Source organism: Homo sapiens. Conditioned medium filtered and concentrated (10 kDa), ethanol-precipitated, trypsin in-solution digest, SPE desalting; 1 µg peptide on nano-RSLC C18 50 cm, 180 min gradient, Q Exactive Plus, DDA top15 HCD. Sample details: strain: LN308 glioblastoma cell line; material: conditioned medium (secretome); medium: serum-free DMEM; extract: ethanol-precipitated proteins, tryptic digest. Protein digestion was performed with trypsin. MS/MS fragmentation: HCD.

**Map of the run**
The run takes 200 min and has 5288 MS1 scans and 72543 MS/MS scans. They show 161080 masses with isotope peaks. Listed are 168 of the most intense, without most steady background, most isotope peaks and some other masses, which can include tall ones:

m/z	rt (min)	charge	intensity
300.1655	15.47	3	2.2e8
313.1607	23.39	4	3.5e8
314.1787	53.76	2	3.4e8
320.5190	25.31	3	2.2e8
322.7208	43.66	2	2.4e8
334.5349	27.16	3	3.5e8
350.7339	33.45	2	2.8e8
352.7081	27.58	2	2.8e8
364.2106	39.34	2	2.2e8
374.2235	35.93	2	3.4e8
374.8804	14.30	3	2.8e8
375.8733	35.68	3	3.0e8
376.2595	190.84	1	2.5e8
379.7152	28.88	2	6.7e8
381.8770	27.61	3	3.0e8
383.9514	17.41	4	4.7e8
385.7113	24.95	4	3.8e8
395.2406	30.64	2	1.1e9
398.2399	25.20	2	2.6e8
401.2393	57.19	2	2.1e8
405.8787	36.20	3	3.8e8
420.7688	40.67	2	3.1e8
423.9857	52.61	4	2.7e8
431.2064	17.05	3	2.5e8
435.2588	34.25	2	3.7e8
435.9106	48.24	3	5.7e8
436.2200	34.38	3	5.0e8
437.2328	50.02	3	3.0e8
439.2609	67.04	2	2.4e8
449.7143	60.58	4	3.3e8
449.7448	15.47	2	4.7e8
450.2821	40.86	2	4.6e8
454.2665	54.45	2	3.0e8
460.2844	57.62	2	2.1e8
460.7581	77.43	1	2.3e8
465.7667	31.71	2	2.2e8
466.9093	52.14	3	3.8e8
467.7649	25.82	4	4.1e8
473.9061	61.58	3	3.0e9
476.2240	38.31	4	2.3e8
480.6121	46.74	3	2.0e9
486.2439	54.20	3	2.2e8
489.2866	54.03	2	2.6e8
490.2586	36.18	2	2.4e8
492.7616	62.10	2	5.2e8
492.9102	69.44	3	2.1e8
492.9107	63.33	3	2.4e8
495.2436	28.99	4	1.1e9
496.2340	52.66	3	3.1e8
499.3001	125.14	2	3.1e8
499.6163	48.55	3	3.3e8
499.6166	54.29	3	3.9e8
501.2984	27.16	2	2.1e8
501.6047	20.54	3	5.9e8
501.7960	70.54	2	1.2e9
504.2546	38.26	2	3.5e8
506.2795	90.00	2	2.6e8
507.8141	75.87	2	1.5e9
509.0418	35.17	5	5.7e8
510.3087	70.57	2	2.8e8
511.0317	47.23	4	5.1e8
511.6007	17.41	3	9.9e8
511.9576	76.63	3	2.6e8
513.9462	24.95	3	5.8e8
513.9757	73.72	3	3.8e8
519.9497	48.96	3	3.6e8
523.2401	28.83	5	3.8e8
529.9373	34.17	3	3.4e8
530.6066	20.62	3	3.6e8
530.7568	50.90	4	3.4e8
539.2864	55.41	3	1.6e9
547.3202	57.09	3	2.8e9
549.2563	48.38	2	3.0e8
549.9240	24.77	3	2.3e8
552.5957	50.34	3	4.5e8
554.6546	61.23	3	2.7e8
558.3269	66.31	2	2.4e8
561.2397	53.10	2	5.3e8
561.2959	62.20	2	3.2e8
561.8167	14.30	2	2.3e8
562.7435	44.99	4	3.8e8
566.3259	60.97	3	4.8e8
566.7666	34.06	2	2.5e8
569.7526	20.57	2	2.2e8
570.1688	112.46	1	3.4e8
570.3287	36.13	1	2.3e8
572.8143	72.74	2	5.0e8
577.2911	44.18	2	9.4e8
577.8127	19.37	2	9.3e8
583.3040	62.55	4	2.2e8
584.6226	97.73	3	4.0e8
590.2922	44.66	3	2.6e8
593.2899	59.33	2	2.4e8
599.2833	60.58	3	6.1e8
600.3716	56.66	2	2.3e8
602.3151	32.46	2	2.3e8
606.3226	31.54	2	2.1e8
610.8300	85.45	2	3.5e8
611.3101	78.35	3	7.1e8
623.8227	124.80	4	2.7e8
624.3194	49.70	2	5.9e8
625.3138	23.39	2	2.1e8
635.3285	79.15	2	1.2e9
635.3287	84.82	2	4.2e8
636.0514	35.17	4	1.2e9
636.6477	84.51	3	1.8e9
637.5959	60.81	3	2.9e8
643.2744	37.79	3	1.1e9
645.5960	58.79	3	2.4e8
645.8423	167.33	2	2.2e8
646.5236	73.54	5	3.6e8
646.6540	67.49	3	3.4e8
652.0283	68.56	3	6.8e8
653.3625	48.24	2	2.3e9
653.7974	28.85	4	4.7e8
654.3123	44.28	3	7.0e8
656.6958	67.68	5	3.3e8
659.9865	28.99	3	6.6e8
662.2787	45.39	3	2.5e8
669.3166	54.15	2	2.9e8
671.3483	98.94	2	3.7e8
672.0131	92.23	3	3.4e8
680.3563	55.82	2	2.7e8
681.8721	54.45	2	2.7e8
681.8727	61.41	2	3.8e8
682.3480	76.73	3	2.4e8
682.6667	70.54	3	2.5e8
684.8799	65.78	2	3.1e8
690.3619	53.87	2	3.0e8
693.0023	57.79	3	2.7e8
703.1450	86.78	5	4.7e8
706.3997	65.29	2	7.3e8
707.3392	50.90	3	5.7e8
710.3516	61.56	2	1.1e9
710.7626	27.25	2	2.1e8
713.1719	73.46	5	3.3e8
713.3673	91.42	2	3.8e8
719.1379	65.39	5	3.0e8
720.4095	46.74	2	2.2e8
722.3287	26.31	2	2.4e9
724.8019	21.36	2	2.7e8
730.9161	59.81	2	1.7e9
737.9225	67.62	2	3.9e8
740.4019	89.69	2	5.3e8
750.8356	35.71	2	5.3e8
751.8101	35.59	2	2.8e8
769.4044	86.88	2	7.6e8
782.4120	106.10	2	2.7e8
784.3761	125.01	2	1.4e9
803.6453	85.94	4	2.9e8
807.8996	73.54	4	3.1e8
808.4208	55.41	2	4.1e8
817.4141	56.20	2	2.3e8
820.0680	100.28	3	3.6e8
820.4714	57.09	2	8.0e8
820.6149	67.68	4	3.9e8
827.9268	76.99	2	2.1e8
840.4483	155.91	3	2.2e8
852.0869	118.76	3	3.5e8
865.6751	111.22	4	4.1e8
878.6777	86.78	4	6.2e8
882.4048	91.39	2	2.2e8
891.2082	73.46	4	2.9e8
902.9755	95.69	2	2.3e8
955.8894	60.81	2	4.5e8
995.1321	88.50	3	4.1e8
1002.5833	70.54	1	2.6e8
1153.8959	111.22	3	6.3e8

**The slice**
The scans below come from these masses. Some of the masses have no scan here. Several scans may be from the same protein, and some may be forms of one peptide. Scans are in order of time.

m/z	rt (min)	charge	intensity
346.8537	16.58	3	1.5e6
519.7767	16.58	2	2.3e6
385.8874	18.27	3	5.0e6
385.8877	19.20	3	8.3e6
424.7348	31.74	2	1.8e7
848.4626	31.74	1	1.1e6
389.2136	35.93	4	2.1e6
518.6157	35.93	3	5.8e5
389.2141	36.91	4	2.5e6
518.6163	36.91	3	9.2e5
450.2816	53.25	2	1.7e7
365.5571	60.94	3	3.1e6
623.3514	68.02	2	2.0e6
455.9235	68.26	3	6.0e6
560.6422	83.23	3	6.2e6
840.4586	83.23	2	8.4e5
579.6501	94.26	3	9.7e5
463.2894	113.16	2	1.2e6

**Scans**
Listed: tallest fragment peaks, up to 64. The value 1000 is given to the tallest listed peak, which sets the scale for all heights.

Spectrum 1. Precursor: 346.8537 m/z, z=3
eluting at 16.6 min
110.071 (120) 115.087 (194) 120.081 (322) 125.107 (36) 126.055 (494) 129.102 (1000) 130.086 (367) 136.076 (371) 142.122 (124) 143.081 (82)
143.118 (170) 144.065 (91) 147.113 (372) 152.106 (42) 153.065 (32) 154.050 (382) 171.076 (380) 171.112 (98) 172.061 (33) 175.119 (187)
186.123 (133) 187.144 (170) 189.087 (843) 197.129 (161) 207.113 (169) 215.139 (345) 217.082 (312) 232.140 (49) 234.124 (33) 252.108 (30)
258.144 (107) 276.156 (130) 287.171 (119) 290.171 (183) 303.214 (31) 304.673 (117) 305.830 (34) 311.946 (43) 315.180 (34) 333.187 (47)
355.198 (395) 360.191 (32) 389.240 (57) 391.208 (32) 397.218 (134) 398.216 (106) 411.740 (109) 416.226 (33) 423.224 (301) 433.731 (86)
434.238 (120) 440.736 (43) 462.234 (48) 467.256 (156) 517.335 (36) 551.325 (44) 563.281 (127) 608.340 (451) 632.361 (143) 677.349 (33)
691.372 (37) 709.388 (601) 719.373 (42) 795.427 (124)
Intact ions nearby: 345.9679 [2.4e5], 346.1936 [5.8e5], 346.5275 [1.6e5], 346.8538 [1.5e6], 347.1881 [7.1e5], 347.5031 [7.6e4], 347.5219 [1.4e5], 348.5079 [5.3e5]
Leading candidate: SELTGKFEK
Confidence: 99%
Ion assignments: {"y1-H2O": 129.102, "a2": 189.087, "y6": 709.388, "y5": 608.340, "y6²⁺": 355.198, "y1": 147.113, "y1-NH3": 130.086, "int. LT": 215.139, "Imm-F": 120.081, "b2": 217.082, "y3": 423.224, "int. LT-CO": 187.144, "int. LT-H2O": 197.129, "y8-H2O²⁺": 467.256, "int. GK": 186.123, "y2": 276.156, "int. TGKF": 434.238, "int. TGK": 287.171, "y5²⁺": 304.673, "y7²⁺": 411.740, "y2-H2O": 258.144, "int. GKFE": 462.234, "y4": 551.325, "y6-H2O": 691.372}
Likely co-fragmented peptide: VAAYDKLEK (3+), giving b2 171.112, y3 389.240, y4 517.335, y5 632.361, y6 795.427

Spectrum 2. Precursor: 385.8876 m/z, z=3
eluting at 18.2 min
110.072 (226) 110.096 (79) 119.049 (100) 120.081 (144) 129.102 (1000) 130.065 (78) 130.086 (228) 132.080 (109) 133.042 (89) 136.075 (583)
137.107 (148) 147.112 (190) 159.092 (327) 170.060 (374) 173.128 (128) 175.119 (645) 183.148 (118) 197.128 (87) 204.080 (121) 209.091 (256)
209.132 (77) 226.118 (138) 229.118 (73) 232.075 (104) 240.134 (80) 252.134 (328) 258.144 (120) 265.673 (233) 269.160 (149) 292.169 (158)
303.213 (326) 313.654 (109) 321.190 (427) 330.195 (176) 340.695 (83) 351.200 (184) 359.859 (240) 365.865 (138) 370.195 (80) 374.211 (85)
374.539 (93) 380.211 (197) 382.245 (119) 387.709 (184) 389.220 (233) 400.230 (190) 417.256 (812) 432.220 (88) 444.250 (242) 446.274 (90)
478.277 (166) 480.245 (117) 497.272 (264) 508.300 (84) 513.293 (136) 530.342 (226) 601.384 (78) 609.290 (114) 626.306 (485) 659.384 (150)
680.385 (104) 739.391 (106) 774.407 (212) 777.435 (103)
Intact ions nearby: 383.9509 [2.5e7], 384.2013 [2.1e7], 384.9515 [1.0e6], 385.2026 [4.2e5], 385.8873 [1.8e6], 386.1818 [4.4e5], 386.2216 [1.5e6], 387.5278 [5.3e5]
Leading candidate: SLVYYLKNR
Confidence: 70%
Runners-up: other (30%)
Ion assignments: {"y3": 417.256, "y1": 175.119, "Imm-Y": 136.075, "y4²⁺": 265.673, "y4": 530.342, "p-NH3³⁺": 380.211, "y3-NH3": 400.230, "y7²⁺": 478.277, "a2": 173.128, "b6": 739.391, "y3²⁺": 209.132}

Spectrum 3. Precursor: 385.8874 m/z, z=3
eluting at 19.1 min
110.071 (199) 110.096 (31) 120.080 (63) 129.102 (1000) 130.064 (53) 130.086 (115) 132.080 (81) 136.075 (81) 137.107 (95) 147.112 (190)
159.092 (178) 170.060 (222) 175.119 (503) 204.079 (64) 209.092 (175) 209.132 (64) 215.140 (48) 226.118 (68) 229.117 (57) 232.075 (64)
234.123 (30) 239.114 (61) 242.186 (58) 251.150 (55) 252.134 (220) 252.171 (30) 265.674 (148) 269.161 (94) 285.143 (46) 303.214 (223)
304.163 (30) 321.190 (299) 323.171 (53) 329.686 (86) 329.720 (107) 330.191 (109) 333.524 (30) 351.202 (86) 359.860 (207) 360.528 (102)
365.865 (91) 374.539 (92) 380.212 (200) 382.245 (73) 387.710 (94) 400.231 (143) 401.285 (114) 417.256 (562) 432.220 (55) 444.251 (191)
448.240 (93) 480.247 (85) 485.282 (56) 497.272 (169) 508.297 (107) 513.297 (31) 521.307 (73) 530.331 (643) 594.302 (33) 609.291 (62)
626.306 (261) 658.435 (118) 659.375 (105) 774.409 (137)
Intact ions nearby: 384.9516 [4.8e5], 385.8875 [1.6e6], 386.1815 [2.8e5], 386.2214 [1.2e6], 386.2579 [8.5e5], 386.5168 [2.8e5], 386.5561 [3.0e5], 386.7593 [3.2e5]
Leading candidate: SLVYYLKNR
Confidence: 60%
Runners-up: SLVYYLNKR (5%); other (35%)
Two adjacent residues could be the other way round.
Ion assignments, assuming the first: {"y3": 417.256, "y1": 175.119, "p-NH3³⁺": 380.212, "y4²⁺": 265.674, "y3-NH3": 400.231, "Imm-Y": 136.075, "y3²⁺": 209.132}

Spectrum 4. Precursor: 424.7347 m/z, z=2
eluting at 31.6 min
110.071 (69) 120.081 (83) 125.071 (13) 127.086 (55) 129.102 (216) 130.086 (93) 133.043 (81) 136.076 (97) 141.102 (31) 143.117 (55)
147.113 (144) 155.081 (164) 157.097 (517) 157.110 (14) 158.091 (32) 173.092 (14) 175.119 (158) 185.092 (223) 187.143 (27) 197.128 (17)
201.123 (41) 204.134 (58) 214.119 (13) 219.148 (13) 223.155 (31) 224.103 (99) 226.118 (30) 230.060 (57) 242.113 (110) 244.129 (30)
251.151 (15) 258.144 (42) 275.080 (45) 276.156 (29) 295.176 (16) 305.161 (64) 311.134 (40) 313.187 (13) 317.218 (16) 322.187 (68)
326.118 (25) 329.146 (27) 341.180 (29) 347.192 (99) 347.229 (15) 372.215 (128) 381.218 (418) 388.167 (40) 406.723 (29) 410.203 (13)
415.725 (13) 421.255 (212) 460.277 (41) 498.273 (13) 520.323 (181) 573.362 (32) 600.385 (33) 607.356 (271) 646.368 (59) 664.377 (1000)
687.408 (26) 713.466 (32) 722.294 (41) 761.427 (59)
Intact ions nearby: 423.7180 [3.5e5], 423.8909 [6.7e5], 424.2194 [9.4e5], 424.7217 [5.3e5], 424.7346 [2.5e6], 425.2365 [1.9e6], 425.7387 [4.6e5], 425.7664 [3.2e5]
Leading candidate: SPGSVVFR
Confidence: 99%
Ion assignments: {"y6": 664.377, "a2": 157.097, "y7²⁺": 381.218, "y5": 607.356, "b2": 185.092, "y3": 421.255, "y4": 520.323, "int. PG": 155.081, "y1": 175.119, "y7-H2O²⁺": 372.215, "b3": 242.113, "b3-H2O": 224.103, "Imm-F": 120.081, "y2": 322.187, "y2-NH3": 305.161, "y7": 761.427, "y6-H2O": 646.368, "int. PG-CO": 127.086, "b4-H2O": 311.134, "y1-NH3": 158.091, "int. GSV": 244.129, "int. GSV-H2O": 226.118, "int. PGSV": 341.180, "b4": 329.146, "y5-H2O²⁺": 295.176, "a3": 214.119, "p-H2O²⁺": 415.725, "b5-H2O": 410.203}

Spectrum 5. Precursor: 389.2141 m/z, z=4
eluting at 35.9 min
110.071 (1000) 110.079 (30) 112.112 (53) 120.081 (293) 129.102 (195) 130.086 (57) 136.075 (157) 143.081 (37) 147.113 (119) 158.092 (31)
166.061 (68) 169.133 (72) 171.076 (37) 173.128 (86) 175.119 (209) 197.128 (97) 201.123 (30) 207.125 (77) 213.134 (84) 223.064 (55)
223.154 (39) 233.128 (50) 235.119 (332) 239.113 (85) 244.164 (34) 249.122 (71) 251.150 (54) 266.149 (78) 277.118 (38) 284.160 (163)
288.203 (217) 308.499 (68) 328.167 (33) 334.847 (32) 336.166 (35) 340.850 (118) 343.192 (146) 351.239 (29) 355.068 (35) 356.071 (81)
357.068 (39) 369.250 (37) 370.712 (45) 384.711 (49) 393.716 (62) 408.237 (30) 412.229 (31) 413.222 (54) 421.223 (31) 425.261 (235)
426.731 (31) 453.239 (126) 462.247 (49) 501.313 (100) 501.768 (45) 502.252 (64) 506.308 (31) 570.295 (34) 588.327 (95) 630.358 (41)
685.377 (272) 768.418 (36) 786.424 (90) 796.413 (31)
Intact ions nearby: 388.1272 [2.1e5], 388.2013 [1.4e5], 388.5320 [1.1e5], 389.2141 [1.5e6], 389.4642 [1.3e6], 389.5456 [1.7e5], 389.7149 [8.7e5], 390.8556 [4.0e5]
Leading candidate: (+26.02)-LGSLHPHTPYHIR
Confidence: 85%
Runners-up: other (15%)
Ion assignments: {"Imm-H": 110.071, "int. HP": 235.119, "y5": 685.377, "y3": 425.261, "y2": 288.203, "y1": 175.119, "b3": 284.160, "Imm-Y": 136.075, "y5²⁺": 343.192, "y11³⁺": 453.239, "y8³⁺": 340.850, "b2": 197.128, "y4": 588.327, "y6": 786.424, "int. SL-CO": 173.128, "int. HT": 239.113, "y3²⁺": 213.134, "b3-H2O": 266.149, "int. HP-CO": 207.125, "a2": 169.133, "y7³⁺": 308.499, "y6²⁺": 393.716, "int. LH": 251.150, "a1": 112.112, "y7²⁺": 462.247, "b7²⁺": 384.711, "y8-H2O²⁺": 501.768, "int. LH-CO": 223.154, "b7": 768.418, "int. PHT": 336.166, "y9-H2O²⁺": 570.295, "y1-NH3": 158.092, "y3-NH3": 408.237, "int. SL": 201.123}

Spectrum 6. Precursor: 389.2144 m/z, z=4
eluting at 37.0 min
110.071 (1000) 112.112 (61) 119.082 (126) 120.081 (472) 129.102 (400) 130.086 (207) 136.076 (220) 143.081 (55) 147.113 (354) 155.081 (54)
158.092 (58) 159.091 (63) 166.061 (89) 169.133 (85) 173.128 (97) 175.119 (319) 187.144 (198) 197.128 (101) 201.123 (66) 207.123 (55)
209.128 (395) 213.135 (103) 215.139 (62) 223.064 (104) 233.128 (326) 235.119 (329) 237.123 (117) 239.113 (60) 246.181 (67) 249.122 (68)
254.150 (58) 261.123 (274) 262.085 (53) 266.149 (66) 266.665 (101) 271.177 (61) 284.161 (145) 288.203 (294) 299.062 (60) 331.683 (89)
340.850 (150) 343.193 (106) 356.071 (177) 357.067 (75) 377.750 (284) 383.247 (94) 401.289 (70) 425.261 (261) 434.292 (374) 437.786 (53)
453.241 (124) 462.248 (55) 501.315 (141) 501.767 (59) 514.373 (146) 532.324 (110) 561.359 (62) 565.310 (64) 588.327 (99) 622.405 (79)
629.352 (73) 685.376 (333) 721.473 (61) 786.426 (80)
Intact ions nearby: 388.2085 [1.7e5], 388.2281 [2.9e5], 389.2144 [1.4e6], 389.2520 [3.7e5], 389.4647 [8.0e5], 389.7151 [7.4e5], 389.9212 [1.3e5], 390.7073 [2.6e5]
Same precursor as scan 5. Recurring here: that scan's y3²⁺, y4, y5, y5²⁺, y6, y7²⁺, y8³⁺ and y11³⁺.
Leading candidate: (+26.02)-LGSLHPHTPYHIR
Confidence: 85%
Runners-up: other (15%)
Ion assignments: {"Imm-H": 110.071, "y5": 685.376, "y1": 175.119, "y2": 288.203, "y3": 425.261, "Imm-Y": 136.076, "y8³⁺": 340.850, "b3": 284.161, "y11³⁺": 453.241, "y5²⁺": 343.193, "y3²⁺": 213.135, "b2": 197.128, "y4": 588.327, "a2": 169.133, "y6": 786.426, "b3-H2O": 266.149, "y2-NH3": 271.177, "a1": 112.112, "y8-H2O²⁺": 501.767, "y1-NH3": 158.092, "y7²⁺": 462.248}

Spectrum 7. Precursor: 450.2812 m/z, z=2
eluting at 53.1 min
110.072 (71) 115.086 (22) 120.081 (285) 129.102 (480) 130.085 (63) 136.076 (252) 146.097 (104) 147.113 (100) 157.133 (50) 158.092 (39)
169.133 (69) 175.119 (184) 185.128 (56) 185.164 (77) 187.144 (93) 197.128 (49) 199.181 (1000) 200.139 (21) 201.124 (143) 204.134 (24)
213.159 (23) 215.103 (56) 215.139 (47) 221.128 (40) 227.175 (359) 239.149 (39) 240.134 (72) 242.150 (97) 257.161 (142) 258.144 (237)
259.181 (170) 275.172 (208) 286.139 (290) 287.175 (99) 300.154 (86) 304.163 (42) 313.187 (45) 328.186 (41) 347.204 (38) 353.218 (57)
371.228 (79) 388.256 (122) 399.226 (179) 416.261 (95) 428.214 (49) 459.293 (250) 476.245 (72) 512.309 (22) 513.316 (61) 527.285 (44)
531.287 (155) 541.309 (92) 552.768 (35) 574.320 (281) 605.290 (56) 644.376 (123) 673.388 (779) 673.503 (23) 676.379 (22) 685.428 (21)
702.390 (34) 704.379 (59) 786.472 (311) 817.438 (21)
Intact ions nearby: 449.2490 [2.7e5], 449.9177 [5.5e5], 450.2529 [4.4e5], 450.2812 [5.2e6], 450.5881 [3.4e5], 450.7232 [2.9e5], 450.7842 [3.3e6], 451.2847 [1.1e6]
Leading candidate: ILVDALQK
Confidence: 99%
Ion assignments: {"a2": 199.181, "y6": 673.388, "y1-H2O": 129.102, "b2": 227.175, "y7": 786.472, "int. VDA": 286.139, "y5": 574.320, "y4": 459.293, "y2-NH3": 258.144, "y2": 275.172, "int. LVDA": 399.226, "y2-H2O": 257.161, "y3": 388.256, "y1": 147.113, "int. LQ": 242.150, "int. DAL": 300.154, "y3-NH3": 371.228, "int. LV-CO": 185.164, "y1-NH3": 130.085, "int. AL": 185.128, "int. VD": 215.103, "int. AL-CO": 157.133, "int. DALQ": 428.214, "int. ALQ": 313.187, "int. LVD": 328.186, "int. LV": 213.159, "b5": 512.309}
Likely co-fragmented peptide: RLEAAYLDLQR (3+), giving y1 175.119, y3 416.261, y4 531.287, b5 541.309, y5 644.376

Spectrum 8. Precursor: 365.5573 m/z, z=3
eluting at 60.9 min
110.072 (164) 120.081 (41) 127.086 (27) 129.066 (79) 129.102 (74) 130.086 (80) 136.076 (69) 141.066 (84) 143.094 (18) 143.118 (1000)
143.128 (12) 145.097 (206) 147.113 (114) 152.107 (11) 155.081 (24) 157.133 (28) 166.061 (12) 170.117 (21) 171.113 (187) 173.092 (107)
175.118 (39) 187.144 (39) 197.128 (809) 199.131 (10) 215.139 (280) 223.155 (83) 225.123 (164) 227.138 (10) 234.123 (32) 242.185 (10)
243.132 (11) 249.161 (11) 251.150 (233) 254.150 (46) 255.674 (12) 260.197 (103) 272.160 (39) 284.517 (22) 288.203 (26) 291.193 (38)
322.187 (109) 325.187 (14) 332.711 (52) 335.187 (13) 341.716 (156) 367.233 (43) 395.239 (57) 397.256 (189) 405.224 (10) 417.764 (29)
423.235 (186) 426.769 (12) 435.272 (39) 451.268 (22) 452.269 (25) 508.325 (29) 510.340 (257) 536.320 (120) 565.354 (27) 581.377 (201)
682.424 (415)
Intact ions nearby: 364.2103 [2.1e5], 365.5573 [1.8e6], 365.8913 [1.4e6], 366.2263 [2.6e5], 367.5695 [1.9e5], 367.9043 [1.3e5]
Leading candidate: ELGITALHIK
Confidence: 99%
Ion assignments: {"y6": 682.424, "a2": 215.139, "y4": 510.340, "y5": 581.377, "y3": 397.256, "int. TALH": 423.235, "Imm-H": 110.072, "b2-H2O": 225.123, "y6²⁺": 341.716, "y1": 147.113, "int. ALH": 322.187, "y2": 260.197, "y1-NH3": 130.086, "y1-H2O": 129.102, "y6-H2O²⁺": 332.711, "a3": 272.160, "int. ALHI": 435.272, "y5²⁺": 291.193, "y8-H2O²⁺": 417.764, "y4²⁺": 255.674, "y8²⁺": 426.769, "b2": 243.132, "y2-H2O": 242.185, "y3²⁺": 199.131}

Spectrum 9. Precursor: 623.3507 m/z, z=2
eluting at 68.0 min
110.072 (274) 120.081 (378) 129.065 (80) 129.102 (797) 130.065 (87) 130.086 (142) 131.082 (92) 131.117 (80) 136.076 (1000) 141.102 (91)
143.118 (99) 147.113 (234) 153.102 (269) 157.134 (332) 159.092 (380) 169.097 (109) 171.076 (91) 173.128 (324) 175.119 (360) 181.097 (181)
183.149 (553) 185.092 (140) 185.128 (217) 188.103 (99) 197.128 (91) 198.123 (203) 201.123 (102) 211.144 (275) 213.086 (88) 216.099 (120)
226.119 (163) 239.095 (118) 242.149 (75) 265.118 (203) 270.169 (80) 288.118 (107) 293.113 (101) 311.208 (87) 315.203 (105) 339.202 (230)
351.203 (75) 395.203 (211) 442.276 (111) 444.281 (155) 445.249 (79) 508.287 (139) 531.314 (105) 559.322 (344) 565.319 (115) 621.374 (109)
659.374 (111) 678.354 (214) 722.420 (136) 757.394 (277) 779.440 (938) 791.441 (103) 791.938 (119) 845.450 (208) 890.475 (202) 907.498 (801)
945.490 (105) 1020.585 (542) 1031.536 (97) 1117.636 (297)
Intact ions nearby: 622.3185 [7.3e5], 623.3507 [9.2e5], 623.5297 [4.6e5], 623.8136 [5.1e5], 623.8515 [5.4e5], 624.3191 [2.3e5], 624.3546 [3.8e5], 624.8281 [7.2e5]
Leading candidate: (+57.02)-APLQGTLLGYR
Confidence: 85%
Runners-up: other (15%)
Ion assignments: {"Imm-Y": 136.076, "y7": 779.440, "y8": 907.498, "int. PL-CO": 183.149, "y9": 1020.585, "y1": 175.119, "y10²⁺": 559.322, "y10": 1117.636, "int. PL": 211.144, "b3": 339.202, "y3": 395.203, "a2": 198.123, "y8-NH3": 890.475, "b2": 226.119, "y4": 508.287, "y6": 722.420, "y5": 621.374, "a3": 311.208, "b1": 129.065, "y8-H2O²⁺": 445.249, "int. LQ": 242.149}

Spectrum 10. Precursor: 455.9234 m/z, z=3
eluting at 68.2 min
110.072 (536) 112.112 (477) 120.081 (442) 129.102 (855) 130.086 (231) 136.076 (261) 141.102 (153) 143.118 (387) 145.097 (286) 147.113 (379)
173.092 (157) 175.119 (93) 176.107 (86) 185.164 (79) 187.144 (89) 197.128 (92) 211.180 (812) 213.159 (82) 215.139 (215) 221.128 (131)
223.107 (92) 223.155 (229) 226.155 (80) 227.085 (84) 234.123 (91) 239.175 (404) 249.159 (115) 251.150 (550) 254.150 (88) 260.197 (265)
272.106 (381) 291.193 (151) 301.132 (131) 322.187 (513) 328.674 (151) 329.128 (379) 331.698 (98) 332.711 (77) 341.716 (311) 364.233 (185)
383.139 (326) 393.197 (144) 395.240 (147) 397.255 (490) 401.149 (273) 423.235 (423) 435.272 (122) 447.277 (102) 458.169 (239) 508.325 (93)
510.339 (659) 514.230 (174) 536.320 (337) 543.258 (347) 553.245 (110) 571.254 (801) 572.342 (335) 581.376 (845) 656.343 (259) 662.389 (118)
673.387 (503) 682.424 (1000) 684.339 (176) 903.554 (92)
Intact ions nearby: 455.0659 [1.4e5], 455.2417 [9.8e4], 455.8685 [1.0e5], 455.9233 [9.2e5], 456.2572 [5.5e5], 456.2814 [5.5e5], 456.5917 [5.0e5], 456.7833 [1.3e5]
Relative to scan 8, the neutral mass is about 271.10 Da heavier. The peaks in common include that scan's y1, y2, y3, y4, y5, y5²⁺, y6 and y6²⁺. Shifted by that mass: that scan's b2 to 514.230 (b4 here).
Leading candidate: C(+39.99)KELGITALHIK
Confidence: 75%
Runners-up: other (25%)
Ion assignments: {"y6": 682.424, "y1-H2O": 129.102, "y5": 581.376, "b5": 571.254, "y4": 510.339, "Imm-H": 110.072, "int. ALH": 322.187, "y3": 397.255, "int. TALH": 423.235, "b2": 272.106, "y1": 147.113, "a5": 543.258, "b3-H2O": 383.139, "y6²⁺": 341.716, "b3": 401.149, "y2": 260.197, "a6": 656.343, "y1-NH3": 130.086, "int. LHI": 364.233, "b6": 684.339, "b4": 514.230, "y5²⁺": 291.193, "b7²⁺": 393.197, "int. ALHI": 435.272, "b5-H2O": 553.245, "y6-H2O²⁺": 332.711}

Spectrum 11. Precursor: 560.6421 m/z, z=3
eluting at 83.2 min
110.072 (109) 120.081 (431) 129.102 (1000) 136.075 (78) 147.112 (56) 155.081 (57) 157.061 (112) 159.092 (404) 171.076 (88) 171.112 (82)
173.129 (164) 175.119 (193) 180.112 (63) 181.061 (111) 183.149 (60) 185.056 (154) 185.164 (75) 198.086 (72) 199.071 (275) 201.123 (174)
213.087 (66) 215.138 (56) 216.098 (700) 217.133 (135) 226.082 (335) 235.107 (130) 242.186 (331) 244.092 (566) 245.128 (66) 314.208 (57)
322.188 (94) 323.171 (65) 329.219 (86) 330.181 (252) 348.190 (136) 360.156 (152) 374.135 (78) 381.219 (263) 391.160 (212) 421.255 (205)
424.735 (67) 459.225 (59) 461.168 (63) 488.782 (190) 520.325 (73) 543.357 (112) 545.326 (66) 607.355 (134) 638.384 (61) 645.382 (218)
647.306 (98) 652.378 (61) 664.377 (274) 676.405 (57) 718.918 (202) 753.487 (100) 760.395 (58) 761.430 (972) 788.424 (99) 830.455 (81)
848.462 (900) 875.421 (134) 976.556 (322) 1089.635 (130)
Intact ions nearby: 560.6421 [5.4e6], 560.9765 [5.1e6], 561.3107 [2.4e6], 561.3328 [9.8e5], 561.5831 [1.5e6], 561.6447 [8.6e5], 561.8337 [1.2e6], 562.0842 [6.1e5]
Relative to scan 4, this peptide measures about 831.45 Da heavier. The peaks in common include that scan's y1, y2, y3, y4, y5, y6, y7 and y7²⁺.
Leading candidate: NEFSILKSPGSVVFR
Confidence: 99%
Ion assignments: {"y7": 761.430, "y8": 848.462, "a2": 216.098, "b2": 244.092, "Imm-F": 120.081, "b2-H2O": 226.082, "int. LK": 242.186, "y9": 976.556, "y6": 664.377, "y7²⁺": 381.219, "int. FSI-H2O": 330.181, "y12²⁺": 645.382, "b3": 391.160, "y3": 421.255, "y13²⁺": 718.918, "y1": 175.119, "y9²⁺": 488.782, "int. SI": 201.123, "int. SI-CO": 173.129, "int. FSI": 348.190, "y5": 607.355, "int. FS": 235.107, "y10": 1089.635, "y2": 322.188, "int. LKS": 329.219, "y8-H2O": 830.455, "b3-NH3": 374.135, "y4": 520.325, "y8²⁺": 424.735, "y10²⁺": 545.326, "b4-NH3": 461.168, "int. PG": 155.081, "int. SIL": 314.208}

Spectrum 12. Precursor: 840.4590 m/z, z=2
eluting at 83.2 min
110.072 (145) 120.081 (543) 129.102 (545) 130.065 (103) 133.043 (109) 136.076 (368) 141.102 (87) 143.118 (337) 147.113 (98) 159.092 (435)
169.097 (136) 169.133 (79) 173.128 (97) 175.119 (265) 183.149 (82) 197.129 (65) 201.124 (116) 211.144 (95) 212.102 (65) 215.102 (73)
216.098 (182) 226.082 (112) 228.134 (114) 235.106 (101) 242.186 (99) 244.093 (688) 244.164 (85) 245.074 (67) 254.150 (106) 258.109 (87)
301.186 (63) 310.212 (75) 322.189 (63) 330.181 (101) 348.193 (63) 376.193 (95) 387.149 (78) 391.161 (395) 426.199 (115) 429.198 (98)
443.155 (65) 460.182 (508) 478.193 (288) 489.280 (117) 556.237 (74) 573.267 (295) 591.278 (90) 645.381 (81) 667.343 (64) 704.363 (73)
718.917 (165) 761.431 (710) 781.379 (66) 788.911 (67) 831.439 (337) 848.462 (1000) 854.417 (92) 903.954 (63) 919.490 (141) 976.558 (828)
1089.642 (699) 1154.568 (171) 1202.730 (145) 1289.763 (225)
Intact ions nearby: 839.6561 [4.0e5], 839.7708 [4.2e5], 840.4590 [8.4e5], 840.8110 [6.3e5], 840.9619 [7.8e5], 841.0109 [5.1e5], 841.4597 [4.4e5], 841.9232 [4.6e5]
Same neutral mass as scan 11, at another charge and at about the same time. The peaks in common include that scan's y1, y2, y7, y8, y9, y10, y12²⁺ and y13²⁺.
Leading candidate: NEFSILKSPGSVVFR
Confidence: 99%
Ion assignments: {"y8": 848.462, "y9": 976.558, "y7": 761.431, "y10": 1089.642, "b2": 244.093, "Imm-F": 120.081, "b4-H2O": 460.182, "b3": 391.161, "b5-H2O": 573.267, "b4": 478.193, "y1": 175.119, "y12": 1289.763, "a2": 216.098, "y13²⁺": 718.917, "y11": 1202.730, "b8": 919.490, "int. SI": 201.124, "b2-H2O": 226.082, "int. FSI-H2O": 330.181, "int. FS": 235.106, "int. LK": 242.186, "int. SI-CO": 173.128, "b5": 591.278, "y12²⁺": 645.381, "b6": 704.363, "int. FSI": 348.193, "y2": 322.189}

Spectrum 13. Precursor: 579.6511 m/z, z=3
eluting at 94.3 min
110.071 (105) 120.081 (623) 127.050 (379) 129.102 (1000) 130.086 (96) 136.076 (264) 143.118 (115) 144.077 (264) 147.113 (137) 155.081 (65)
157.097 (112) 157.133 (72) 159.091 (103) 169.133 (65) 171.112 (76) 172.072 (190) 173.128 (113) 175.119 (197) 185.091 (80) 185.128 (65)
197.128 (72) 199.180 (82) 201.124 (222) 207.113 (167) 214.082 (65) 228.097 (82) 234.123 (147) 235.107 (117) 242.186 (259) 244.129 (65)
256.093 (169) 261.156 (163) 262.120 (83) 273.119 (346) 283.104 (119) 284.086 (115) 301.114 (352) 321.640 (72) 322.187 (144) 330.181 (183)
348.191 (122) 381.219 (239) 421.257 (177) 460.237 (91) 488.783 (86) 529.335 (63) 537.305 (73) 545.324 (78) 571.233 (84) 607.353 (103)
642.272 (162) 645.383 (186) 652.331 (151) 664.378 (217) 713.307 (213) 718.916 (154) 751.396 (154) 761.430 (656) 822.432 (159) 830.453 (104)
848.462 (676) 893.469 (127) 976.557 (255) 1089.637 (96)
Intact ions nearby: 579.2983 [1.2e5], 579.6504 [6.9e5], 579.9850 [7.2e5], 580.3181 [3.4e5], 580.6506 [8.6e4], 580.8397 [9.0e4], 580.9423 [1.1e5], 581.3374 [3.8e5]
Compared with scan 11, the neutral mass is about 57.03 Da heavier. Recurring here: that scan's y7²⁺, y8, y9, y9²⁺, y10, y10²⁺, y12²⁺ and y13²⁺. Moved by the same mass: that scan's b2 to 301.114 (b3 here).
Leading candidate: GNEFSILKSPGSVVFR
Confidence: 99%
Ion assignments: {"y8": 848.462, "y7": 761.430, "Imm-F": 120.081, "b3": 301.114, "a3": 273.119, "a2": 144.077, "int. LK": 242.186, "y9": 976.557, "y7²⁺": 381.219, "int. SI": 201.124, "y6": 664.378, "y1": 175.119, "b2": 172.072, "y12²⁺": 645.383, "int. FSI-H2O": 330.181, "y3": 421.257, "int. FS-CO": 207.113, "y13²⁺": 718.916, "y2": 322.187, "int. FSI": 348.191, "b3-H2O": 283.104, "int. FS": 235.107, "b3-NH3": 284.086, "int. SI-CO": 173.128, "int. SP-CO": 157.097, "y8-H2O": 830.453, "y5": 607.353, "y10": 1089.637, "y9²⁺": 488.783, "int. SP": 185.091, "y10²⁺": 545.324, "int. PG": 155.081, "int. GSV": 244.129}

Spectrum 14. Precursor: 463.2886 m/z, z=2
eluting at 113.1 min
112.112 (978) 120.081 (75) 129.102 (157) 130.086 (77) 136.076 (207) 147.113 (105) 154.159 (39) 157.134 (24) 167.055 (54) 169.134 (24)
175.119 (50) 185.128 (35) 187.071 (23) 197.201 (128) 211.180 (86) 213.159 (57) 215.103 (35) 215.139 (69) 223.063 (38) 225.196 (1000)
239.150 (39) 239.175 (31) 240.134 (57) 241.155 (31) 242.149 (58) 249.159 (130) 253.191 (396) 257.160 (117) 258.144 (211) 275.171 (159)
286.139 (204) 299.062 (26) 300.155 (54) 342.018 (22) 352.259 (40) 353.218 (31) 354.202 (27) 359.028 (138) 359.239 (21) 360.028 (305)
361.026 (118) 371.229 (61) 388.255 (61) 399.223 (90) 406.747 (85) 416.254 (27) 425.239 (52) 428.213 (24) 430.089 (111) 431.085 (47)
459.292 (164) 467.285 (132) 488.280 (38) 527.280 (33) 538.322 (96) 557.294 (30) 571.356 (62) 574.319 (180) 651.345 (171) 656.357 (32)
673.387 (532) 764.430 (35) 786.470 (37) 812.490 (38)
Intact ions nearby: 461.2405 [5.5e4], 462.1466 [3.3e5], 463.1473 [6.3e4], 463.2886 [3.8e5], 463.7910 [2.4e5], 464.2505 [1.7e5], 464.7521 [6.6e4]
Relative to scan 7, this peptide measures about 26.01 Da heavier. The peaks in common include scan 7's y1, y2, y3, y4, y5, y6 and y7. Shifted by that mass: that scan's b2 to 253.191, b5 to 538.322.
Leading candidate: (+26.02)-ILVDALQK
Confidence: 85%
Runners-up: other (15%)
Ion assignments: {"a2": 225.196, "a1": 112.112, "y6": 673.387, "b2": 253.191, "y2-NH3": 258.144, "int. VDA": 286.139, "y5": 574.319, "y4": 459.292, "y2": 275.171, "y1-H2O": 129.102, "b4": 467.285, "y2-H2O": 257.160, "y1": 147.113, "b5": 538.322, "int. LVDA": 399.223, "y1-NH3": 130.086, "y3": 388.255, "y3-NH3": 371.229, "int. LQ": 242.149, "int. LV": 213.159, "int. DAL": 300.155, "b3": 352.259, "y7": 786.470, "int. VD": 215.103, "int. AL": 185.128, "y6-NH3": 656.357, "y5-NH3": 557.294, "int. DALQ": 428.213, "int. AL-CO": 157.134, "int. DA": 187.071}

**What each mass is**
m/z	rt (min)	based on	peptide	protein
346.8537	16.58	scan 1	SELTGKFEK	ANXA5
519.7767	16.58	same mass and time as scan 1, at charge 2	SELTGKFEK	ANXA5
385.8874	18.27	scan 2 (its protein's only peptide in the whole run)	SLVYYLKNR (uncertain)	DCAF12, if the peptide is right (rests on one peptide)
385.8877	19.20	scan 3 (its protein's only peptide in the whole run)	SLVYYLKNR (uncertain)	DCAF12, if the peptide is right (rests on one peptide)
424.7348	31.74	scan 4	SPGSVVFR	ATP6AP2
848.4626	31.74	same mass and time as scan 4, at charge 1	SPGSVVFR	ATP6AP2
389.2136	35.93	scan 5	(+26.02)-LGSLHPHTPYHIR	AXL
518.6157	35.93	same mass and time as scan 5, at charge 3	(+26.02)-LGSLHPHTPYHIR	AXL
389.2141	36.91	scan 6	(+26.02)-LGSLHPHTPYHIR	AXL
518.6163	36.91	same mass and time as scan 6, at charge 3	(+26.02)-LGSLHPHTPYHIR	AXL
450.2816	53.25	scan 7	ILVDALQK	ATP6AP2
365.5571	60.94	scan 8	ELGITALHIK	RPS14
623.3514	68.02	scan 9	(+57.02)-APLQGTLLGYR	AXL
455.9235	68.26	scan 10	C(+39.99)KELGITALHIK (uncertain)	RPS14, if the peptide is right
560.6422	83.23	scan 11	NEFSILKSPGSVVFR	ATP6AP2
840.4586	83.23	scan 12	NEFSILKSPGSVVFR	ATP6AP2
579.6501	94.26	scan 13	GNEFSILKSPGSVVFR	ATP6AP2
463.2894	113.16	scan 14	(+26.02)-ILVDALQK	ATP6AP2

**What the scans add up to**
- Scans 4, 7, 11, 12, 13 and 14: 4 peptides of Renin receptor (ATP6AP2, O75787). These scans cover residues 16-31 and 239-246 of its 350 residues.
- Scans 5, 6 and 9: 2 peptides of Tyrosine-protein kinase receptor UFO (AXL, P30530). These scans cover residues 296-308 and 358-368 of its 894 residues.